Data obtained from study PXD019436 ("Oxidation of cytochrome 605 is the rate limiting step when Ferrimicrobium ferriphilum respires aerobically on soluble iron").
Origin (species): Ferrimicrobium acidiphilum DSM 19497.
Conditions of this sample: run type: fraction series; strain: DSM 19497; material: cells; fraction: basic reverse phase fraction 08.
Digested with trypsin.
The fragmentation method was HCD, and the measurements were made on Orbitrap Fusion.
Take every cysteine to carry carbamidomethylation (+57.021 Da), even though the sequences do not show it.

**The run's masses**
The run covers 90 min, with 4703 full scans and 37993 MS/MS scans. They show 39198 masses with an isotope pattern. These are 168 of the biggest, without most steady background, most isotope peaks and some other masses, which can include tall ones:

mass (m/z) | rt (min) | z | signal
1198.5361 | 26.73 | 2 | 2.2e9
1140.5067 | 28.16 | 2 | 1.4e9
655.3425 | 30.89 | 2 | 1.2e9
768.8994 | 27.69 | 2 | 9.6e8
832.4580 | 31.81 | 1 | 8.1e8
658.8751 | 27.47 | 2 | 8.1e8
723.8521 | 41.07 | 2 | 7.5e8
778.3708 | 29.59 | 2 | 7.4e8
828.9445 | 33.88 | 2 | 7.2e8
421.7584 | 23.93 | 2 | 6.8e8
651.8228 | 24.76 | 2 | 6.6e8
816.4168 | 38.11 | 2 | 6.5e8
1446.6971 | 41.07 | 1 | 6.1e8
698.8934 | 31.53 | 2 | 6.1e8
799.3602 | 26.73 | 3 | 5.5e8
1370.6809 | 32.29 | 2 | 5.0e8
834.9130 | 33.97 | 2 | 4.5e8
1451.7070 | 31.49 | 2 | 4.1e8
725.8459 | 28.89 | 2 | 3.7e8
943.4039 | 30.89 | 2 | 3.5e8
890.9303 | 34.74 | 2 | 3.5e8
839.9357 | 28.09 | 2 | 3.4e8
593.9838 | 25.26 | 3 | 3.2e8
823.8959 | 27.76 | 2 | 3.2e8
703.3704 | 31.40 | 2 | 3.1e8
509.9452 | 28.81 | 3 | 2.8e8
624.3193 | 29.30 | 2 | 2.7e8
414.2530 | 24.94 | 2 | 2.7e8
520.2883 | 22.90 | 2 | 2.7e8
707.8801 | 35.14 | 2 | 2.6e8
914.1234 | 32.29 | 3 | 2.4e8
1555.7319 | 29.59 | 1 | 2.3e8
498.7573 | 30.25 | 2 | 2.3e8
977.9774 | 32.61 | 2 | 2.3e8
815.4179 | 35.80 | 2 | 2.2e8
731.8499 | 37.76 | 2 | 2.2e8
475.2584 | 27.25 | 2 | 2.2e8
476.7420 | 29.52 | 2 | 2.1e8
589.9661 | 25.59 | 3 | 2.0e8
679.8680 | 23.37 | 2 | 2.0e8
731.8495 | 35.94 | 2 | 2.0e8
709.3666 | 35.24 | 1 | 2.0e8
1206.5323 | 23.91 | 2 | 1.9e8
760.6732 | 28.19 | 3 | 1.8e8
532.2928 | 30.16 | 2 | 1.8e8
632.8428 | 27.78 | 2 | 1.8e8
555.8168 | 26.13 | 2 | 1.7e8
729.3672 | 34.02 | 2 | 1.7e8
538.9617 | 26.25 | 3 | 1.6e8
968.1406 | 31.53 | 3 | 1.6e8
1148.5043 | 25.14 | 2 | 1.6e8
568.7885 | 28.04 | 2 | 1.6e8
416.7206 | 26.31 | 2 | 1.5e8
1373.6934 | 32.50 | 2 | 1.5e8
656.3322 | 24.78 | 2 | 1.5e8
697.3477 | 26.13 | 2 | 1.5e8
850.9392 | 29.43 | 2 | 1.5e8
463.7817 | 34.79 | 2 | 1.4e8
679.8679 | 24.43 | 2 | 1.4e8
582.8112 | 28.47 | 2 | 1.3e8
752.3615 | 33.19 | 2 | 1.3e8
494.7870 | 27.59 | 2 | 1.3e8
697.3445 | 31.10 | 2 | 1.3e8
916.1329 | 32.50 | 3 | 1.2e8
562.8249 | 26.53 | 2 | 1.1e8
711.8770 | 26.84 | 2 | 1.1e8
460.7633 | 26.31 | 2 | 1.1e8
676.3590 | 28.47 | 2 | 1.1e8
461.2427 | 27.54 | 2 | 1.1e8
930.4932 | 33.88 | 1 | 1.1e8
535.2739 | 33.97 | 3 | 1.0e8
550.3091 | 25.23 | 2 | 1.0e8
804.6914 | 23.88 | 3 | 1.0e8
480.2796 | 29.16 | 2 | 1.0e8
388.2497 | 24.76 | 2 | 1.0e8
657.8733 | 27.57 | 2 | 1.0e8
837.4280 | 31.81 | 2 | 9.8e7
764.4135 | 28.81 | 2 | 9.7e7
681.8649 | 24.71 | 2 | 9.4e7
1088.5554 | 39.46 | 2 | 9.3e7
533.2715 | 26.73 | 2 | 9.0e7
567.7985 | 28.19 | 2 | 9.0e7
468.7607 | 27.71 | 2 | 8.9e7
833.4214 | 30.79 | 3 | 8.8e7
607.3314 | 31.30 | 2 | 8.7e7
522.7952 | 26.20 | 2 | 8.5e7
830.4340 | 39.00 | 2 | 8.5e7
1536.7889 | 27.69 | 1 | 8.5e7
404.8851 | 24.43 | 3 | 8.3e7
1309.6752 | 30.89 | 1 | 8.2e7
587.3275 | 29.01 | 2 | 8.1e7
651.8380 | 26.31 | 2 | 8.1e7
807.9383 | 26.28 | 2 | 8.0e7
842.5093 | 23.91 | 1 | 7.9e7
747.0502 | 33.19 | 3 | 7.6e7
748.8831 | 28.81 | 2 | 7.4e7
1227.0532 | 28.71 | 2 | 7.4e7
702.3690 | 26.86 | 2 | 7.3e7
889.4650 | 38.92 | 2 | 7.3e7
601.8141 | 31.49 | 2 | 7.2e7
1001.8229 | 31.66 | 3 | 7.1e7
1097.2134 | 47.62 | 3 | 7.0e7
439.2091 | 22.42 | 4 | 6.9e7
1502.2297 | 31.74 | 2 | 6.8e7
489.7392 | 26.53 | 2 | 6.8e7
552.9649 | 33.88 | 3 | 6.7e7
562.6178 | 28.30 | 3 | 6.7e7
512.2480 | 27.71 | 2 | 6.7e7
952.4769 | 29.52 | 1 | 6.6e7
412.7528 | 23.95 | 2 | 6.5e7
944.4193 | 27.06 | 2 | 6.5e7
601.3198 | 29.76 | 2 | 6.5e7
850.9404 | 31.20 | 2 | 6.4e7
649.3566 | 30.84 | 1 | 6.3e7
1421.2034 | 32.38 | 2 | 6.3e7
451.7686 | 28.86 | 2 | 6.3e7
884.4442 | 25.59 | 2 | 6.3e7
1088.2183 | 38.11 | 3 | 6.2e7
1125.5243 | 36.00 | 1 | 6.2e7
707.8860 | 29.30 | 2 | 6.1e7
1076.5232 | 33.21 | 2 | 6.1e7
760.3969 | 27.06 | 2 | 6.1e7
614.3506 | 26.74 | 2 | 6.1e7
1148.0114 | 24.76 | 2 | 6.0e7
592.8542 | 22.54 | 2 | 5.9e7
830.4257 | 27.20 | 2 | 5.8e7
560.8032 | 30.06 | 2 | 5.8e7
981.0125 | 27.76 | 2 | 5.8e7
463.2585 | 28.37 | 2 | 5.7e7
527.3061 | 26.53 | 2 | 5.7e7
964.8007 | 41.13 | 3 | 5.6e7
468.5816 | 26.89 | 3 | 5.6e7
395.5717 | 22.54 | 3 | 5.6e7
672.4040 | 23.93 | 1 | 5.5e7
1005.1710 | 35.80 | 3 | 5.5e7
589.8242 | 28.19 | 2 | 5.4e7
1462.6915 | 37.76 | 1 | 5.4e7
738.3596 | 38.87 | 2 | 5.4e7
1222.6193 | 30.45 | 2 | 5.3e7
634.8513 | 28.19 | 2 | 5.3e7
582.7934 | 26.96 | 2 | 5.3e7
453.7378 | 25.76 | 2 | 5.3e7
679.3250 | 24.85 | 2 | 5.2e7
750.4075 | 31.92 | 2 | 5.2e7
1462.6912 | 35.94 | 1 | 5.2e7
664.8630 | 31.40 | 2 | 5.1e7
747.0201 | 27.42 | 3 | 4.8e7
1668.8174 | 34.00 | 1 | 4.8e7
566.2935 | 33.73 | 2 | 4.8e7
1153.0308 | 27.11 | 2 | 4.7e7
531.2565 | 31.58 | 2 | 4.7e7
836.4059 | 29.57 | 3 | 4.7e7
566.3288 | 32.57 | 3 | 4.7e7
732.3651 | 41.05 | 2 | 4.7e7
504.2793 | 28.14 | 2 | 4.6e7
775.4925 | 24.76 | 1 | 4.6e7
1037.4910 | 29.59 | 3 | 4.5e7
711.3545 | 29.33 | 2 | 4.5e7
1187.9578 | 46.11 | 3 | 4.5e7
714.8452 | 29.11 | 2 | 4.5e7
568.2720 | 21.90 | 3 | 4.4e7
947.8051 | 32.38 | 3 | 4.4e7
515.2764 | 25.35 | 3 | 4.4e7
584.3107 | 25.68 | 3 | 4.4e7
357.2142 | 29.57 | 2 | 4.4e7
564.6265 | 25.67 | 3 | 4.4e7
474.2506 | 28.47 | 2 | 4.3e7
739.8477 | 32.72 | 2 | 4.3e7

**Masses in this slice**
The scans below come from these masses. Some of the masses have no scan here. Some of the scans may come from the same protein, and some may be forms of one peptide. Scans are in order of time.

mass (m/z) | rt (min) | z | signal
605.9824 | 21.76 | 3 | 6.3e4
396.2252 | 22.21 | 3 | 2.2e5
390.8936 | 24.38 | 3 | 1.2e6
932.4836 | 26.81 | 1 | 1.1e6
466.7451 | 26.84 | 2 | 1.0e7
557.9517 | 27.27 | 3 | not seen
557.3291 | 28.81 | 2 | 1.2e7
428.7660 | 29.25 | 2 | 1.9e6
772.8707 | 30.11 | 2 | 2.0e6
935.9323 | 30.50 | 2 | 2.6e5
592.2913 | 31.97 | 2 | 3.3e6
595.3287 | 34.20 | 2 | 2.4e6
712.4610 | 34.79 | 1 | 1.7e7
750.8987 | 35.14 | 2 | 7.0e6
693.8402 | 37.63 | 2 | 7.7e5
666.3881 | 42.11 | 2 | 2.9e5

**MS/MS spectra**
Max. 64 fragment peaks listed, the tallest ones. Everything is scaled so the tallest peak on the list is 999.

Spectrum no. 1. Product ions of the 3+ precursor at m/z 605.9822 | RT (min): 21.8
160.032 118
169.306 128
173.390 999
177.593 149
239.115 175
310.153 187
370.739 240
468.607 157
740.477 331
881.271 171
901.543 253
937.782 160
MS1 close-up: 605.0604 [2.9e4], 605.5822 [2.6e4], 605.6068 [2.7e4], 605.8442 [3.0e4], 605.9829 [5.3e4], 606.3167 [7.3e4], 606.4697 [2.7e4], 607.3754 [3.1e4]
Possible sequences:
* KWTEEM[+15.9949]SPAPGLPTKK - uncertain, 50%
* anything else - uncertain, 50%
Protein: Chorismate synthase (aroC, A0A0D8FU65), if the peptide is right
Labelled peaks: 370.739 y7 2+ | 740.477 y7

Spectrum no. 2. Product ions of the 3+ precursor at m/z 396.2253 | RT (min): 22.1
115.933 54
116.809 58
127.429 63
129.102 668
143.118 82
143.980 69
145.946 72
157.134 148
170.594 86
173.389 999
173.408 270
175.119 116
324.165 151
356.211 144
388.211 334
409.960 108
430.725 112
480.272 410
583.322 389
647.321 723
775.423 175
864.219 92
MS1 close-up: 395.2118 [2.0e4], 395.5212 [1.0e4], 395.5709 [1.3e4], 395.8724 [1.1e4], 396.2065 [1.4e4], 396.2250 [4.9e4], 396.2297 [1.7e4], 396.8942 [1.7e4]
Possible sequences:
* GGIAIKPM[+15.9949]VER - probable, 90%
Protein: NADPH-dependent 7-cyano-7-deazaguanine reductase (queF, A0A0D8FRC6)
Labelled peaks: 175.119 y1 | 324.165 y5 2+ | 356.211 y6-CH4SO 2+ | 388.211 y6 2+ | 480.272 y8 2+ | 583.322 y5-CH4SO | 647.321 y5 | 775.423 y6

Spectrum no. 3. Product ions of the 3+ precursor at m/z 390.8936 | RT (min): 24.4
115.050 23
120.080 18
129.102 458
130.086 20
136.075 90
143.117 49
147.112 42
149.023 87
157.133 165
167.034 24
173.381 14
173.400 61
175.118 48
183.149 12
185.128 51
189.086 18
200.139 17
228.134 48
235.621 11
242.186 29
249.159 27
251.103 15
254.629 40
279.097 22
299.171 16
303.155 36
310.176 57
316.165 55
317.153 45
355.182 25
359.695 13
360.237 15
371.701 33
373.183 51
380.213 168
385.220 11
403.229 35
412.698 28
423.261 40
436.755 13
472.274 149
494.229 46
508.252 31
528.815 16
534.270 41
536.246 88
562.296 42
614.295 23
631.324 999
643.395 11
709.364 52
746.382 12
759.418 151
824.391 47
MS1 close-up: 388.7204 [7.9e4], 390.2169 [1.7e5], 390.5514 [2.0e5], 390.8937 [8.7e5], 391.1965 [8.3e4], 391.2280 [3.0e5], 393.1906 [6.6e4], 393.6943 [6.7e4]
Compared with scan 2, this peptide measures about 16.00 Da lighter. The peaks in common include scan 2's y1. Shifted by that mass, divided by the ion's charge: that scan's y5 to 631.324, y5 2+ to 316.165, y6 to 759.418, y6 2+ to 380.213, y8 2+ to 472.274.
Possible sequences:
* GGIAIKPMVER - secure, 99%
Protein: NADPH-dependent 7-cyano-7-deazaguanine reductase (queF, A0A0D8FRC6)
Labelled peaks: 115.050 b2 | 157.133 int IA-CO | 175.118 y1 | 185.128 int IA | 200.139 a3 | 228.134 b3 | 242.186 int IK | 299.171 b4 | 316.165 y5 2+ | 371.701 y6-NH3 2+ | 380.213 y6 2+ | 385.220 precursor-NH3 3+ | 403.229 y3 | 436.755 y7 2+ | 472.274 y8 2+ | 528.815 y9 2+ | 534.270 y4 | 614.295 y5-NH3 | 631.324 y5 | 759.418 y6

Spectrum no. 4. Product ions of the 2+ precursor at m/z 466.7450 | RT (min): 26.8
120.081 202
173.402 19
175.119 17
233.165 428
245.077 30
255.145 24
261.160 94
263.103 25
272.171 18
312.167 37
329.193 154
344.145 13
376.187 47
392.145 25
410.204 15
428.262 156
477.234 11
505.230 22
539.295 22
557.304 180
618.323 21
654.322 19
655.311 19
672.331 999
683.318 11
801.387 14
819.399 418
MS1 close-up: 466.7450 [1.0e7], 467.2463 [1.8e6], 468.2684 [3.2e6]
Possible sequences:
* LFDEVGPR - secure, 99%
Protein: Large ribosomal subunit protein bL17 (rplQ, A0A0D8FXQ4)
Labelled peaks: 120.081 F immonium | 175.119 y1 | 233.165 a2 | 245.077 int DE | 255.145 y2-NH3 | 261.160 b2 | 263.103 int FD | 272.171 y2 | 312.167 y3-NH3 | 329.193 y3 | 344.145 int DEV | 376.187 b3 | 392.145 int FDE | 410.204 y7 2+ | 428.262 y4 | 477.234 a4 | 505.230 b4 | 539.295 y5-H2O | 557.304 y5 | 654.322 y6-H2O | 655.311 y6-NH3 | 672.331 y6 | 801.387 y7-H2O | 819.399 y7

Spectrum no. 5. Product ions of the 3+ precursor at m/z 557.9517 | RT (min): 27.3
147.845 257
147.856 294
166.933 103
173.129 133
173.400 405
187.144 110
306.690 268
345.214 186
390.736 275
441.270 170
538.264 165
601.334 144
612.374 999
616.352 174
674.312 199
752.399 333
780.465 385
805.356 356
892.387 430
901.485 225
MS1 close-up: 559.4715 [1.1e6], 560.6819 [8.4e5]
Possible sequences:
* KWTEEMSPAPGLPTK - probable, 90%
Protein: Chorismate synthase (aroC, A0A0D8FU65)
Labelled peaks: 306.690 y6 2+ | 345.214 y3 | 390.736 y8 2+ | 441.270 y4-NH3 | 612.374 y6 | 674.312 b5 | 780.465 y8 | 805.356 b6 | 892.387 b7

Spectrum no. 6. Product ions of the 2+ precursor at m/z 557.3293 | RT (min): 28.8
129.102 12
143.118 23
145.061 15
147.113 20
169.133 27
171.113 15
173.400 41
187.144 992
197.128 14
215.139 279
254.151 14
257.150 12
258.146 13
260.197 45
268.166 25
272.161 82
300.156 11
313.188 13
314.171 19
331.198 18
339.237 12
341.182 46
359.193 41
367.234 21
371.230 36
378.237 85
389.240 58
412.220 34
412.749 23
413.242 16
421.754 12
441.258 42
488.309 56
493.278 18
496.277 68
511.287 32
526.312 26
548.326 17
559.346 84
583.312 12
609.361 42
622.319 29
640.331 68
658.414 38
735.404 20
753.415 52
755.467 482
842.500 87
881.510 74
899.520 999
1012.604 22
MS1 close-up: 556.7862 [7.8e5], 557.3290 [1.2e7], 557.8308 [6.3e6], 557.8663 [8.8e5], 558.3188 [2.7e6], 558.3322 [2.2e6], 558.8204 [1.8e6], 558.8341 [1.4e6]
Possible sequences:
* TLGSPVAVEIK - secure, 99%
Protein: Chorismate synthase (aroC, A0A0D8FU65)
Labelled peaks: 129.102 y1-H2O | 143.118 int LG-CO | 145.061 int GS | 147.113 y1 | 171.113 int LG | 187.144 a2 | 197.128 b2-H2O | 215.139 b2 | 254.151 b3-H2O | 258.146 int LGS | 260.197 y2 | 268.166 int PVA | 272.161 b3 | 300.156 int AVE | 331.198 a4 | 341.182 b4-H2O | 359.193 b4 | 367.234 int PVAV | 371.230 y3-H2O | 378.237 y7 2+ | 389.240 y3 | 412.749 y8-H2O 2+ | 413.242 y8-NH3 2+ | 421.754 y8 2+ | 441.258 y9-H2O 2+ | 488.309 y4 | 496.277 int PVAVE | 548.326 precursor-H2O 2+ | 559.346 y5 | 609.361 int PVAVEI | 658.414 y6 | 755.467 y7 | 842.500 y8 | 881.510 y9-H2O | 899.520 y9 | 1012.604 y10

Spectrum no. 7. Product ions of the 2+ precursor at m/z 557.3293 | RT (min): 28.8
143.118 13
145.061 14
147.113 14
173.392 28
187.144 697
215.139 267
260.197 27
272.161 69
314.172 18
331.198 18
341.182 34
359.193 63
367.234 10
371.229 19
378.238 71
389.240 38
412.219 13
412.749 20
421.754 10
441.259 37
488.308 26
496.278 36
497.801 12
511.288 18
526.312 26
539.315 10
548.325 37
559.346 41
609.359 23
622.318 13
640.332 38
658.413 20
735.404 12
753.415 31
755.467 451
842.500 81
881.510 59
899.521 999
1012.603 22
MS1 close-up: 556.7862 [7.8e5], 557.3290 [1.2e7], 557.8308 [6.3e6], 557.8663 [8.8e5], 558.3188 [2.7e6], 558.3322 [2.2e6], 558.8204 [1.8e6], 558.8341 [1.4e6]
The same precursor as scan 6 and at about the same time. Shared peaks include scan 6's y5, y6, y7, y7 2+, y8, y8 2+, y9 and y10.
Possible sequences:
* TLGSPVAVEIK - secure, 99%
Protein: Chorismate synthase (aroC, A0A0D8FU65)
Labelled peaks: 145.061 int GS | 147.113 y1 | 187.144 a2 | 215.139 b2 | 260.197 y2 | 272.161 b3 | 331.198 a4 | 341.182 b4-H2O | 359.193 b4 | 367.234 int PVAV | 371.229 y3-H2O | 378.238 y7 2+ | 389.240 y3 | 412.749 y8-H2O 2+ | 421.754 y8 2+ | 441.259 y9-H2O 2+ | 488.308 y4 | 496.278 int PVAVE | 497.801 y10-H2O 2+ | 548.325 precursor-H2O 2+ | 559.346 y5 | 609.359 int PVAVEI | 658.413 y6 | 755.467 y7 | 842.500 y8 | 881.510 y9-H2O | 899.521 y9 | 1012.603 y10

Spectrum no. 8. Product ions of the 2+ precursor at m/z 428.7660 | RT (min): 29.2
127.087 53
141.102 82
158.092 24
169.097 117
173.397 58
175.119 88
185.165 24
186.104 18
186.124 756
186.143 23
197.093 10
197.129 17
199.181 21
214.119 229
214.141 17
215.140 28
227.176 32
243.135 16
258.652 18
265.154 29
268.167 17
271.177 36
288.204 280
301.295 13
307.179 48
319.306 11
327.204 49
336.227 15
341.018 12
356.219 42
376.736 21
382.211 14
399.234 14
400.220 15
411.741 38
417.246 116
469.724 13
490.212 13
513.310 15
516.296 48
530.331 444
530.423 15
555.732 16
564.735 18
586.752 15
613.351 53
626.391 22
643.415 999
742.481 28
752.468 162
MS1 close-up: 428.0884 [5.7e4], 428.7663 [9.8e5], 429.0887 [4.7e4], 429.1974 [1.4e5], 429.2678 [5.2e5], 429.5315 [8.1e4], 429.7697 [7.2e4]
Possible sequences:
* NVILEIR - secure, 99%
Protein: Peptide chain release factor 1 (prfA, A0A0D8FWB2)
Labelled peaks: 158.092 y1-NH3 | 175.119 y1 | 186.124 a2 | 197.093 b2-NH3 | 199.181 int IL-CO | 214.119 b2 | 215.140 int LE-CO | 227.176 int IL | 243.135 int LE | 271.177 y2-NH3 | 288.204 y2 | 327.204 b3 | 356.219 int ILE | 399.234 y3-H2O | 400.220 y3-NH3 | 417.246 y3 | 530.331 y4 | 626.391 y5-NH3 | 643.415 y5 | 742.481 y6

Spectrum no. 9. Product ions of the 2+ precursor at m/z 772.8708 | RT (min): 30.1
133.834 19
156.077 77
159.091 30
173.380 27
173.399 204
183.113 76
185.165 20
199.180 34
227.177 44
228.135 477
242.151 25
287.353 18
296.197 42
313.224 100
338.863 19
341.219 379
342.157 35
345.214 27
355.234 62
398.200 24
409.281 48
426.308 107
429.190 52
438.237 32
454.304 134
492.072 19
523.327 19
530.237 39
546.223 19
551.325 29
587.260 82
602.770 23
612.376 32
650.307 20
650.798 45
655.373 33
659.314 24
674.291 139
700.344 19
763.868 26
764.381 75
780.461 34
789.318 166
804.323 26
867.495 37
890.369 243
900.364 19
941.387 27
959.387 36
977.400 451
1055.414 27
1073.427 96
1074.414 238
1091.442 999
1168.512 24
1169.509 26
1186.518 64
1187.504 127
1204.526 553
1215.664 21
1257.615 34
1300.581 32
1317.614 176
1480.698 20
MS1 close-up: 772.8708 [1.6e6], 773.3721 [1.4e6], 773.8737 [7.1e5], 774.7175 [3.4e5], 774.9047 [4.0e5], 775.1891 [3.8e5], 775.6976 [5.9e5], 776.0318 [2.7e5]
Possible sequences: not identified

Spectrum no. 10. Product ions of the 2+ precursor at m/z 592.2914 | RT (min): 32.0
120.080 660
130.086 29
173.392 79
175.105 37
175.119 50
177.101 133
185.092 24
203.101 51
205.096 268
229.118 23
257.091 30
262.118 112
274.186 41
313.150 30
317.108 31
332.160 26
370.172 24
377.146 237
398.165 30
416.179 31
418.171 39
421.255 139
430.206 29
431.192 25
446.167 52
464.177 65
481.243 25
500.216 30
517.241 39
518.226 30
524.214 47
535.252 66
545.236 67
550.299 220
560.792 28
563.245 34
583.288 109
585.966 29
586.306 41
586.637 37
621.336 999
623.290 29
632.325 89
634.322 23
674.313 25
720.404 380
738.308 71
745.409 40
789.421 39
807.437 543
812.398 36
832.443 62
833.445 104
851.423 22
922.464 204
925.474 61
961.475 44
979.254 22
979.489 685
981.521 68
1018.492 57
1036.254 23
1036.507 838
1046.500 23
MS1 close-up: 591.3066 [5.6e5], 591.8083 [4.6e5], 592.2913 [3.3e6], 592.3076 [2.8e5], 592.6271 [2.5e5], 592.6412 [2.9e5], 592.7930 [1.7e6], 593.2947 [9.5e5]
Possible sequences:
* FGGDSVAEFVR - secure, 99%
Protein: Chorismate synthase (aroC, A0A0D8FU65)
Labelled peaks: 120.080 F immonium | 175.119 y1 | 177.101 a2 | 205.096 b2 | 262.118 b3 | 274.186 y2 | 317.108 int GGDS | 377.146 b4 | 421.255 y3 | 446.167 b5-H2O | 464.177 b5 | 481.243 y9-H2O 2+ | 535.252 a6 | 545.236 b6-H2O | 550.299 y4 | 563.245 b6 | 583.288 precursor-H2O 2+ | 621.336 y5 | 720.404 y6 | 789.421 y7-H2O | 807.437 y7 | 922.464 y8 | 961.475 y9-H2O | 979.489 y9 | 1018.492 y10-H2O | 1036.507 y10

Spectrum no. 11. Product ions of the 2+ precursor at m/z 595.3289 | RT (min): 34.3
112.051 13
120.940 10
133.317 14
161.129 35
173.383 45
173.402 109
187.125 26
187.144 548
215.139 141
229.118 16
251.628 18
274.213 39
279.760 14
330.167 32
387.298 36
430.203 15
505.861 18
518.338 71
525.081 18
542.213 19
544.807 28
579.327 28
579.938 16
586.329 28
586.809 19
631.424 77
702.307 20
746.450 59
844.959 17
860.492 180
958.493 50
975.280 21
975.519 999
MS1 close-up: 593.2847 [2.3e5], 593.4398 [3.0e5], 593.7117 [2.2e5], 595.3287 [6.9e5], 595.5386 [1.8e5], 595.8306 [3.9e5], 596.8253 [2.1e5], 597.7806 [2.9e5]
Possible sequences:
* VEQLM[+15.9949]IAEIK - uncertain, 60%
* anything else - uncertain, 40%
Protein: Chorismate synthase (aroC, A0A0D8FU65), if the peptide is right
Labelled peaks: 229.118 b2 | 586.329 precursor-H2O 2+ | 586.809 precursor-NH3 2+

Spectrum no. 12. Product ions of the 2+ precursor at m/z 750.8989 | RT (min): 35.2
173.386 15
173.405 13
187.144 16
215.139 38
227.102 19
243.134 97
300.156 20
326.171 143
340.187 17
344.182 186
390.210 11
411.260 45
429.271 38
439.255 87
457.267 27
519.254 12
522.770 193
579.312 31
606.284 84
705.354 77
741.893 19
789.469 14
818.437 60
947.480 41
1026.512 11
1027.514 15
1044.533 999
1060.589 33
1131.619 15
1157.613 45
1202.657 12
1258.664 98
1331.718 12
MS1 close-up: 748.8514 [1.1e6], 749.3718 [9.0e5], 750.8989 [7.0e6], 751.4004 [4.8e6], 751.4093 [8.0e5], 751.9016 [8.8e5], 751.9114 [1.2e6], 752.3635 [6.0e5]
Possible sequences:
* LQ[+0.9840]TLPELVSENTR - secure, 98%
Protein: Chromosome partition protein Smc (smc2, A0A0D8FWG2)
Labelled peaks: 215.139 a2 | 227.102 int PE | 243.134 b2 | 326.171 b3-H2O | 340.187 int LPE | 344.182 b3 | 390.210 y3 | 429.271 a4 | 439.255 b4-H2O | 457.267 b4 | 519.254 y4 | 522.770 y9 2+ | 579.312 y10 2+ | 606.284 y5 | 705.354 y6 | 741.893 precursor-H2O 2+ | 818.437 y7 | 947.480 y8 | 1027.514 y9-NH3 | 1044.533 y9 | 1157.613 y10 | 1258.664 y11

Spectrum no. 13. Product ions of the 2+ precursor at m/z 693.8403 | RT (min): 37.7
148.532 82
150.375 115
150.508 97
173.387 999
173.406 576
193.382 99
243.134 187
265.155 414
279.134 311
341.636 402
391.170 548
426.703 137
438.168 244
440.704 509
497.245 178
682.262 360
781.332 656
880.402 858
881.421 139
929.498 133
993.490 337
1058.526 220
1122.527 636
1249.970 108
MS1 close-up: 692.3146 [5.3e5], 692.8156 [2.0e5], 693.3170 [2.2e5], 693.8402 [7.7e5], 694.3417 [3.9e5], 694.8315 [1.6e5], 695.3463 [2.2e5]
Possible sequences:
* HGDGAPM[+15.9949]VVIEFV - secure, 99%
Protein: Large ribosomal subunit protein bL17 (rplQ, A0A0D8FXQ4)
Labelled peaks: 243.134 int IE | 265.155 y2 | 341.636 b7 2+ | 391.170 b8 2+ | 440.704 b9 2+ | 497.245 b10 2+ | 682.262 b7 | 781.332 b8 | 880.402 b9 | 993.490 b10 | 1058.526 b11-CH4SO | 1122.527 b11

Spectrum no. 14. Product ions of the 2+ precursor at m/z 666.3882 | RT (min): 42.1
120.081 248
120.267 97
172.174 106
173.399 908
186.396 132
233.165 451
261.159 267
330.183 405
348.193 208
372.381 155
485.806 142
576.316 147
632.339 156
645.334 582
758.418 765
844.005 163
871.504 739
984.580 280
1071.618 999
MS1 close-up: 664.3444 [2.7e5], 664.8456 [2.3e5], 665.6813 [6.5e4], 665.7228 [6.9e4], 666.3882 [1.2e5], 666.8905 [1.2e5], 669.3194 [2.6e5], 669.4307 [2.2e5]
Possible sequences:
* LFSILLDQLNR - secure, 99%
Protein: 2-succinyl-5-enolpyruvyl-6-hydroxy-3-cyclohexene-1-carboxylate synthase (menD, A0A0D8FS97)
Labelled peaks: 120.081 F immonium | 233.165 a2 | 261.159 b2 | 330.183 b3-H2O | 348.193 b3 | 645.334 y5 | 758.418 y6 | 871.504 y7 | 984.580 y8 | 1071.618 y9

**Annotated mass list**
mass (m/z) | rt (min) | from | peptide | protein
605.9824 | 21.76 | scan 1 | KWTEEM[+15.9949]SPAPGLPTKK (only a guess) | aroC, if the peptide is right
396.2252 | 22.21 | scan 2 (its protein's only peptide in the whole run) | GGIAIKPM[+15.9949]VER | queF (rests on one peptide)
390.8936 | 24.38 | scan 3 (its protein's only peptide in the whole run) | GGIAIKPMVER | queF (rests on one peptide)
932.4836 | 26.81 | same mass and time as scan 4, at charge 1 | LFDEVGPR | rplQ
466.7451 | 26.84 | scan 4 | LFDEVGPR | rplQ
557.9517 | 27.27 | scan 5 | KWTEEMSPAPGLPTK | aroC
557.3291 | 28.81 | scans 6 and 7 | TLGSPVAVEIK | aroC
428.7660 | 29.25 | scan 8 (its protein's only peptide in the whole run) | NVILEIR | prfA (rests on one peptide)
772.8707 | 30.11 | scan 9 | no label | -
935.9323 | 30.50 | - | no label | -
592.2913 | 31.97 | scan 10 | FGGDSVAEFVR | aroC
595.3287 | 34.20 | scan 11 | VEQLM[+15.9949]IAEIK (uncertain) | aroC, if the peptide is right
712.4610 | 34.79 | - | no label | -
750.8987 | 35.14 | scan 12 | LQ[+0.9840]TLPELVSENTR | smc2
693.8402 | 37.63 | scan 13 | HGDGAPM[+15.9949]VVIEFV | rplQ
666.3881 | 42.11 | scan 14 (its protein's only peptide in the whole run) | LFSILLDQLNR | menD (rests on one peptide)

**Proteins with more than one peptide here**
- Scans 4 and 13: 2 peptides of Large ribosomal subunit protein bL17 (rplQ, A0A0D8FXQ4). These scans cover residues 81-88 and 106-118 of its 118 residues.
- Scans 5, 6, 7 and 10: 3 peptides of Chorismate synthase (aroC, A0A0D8FU65). These scans cover residues 68-78, 85-99 and 365-375 of its 406 residues. Scans 1 and 11 may belong here too.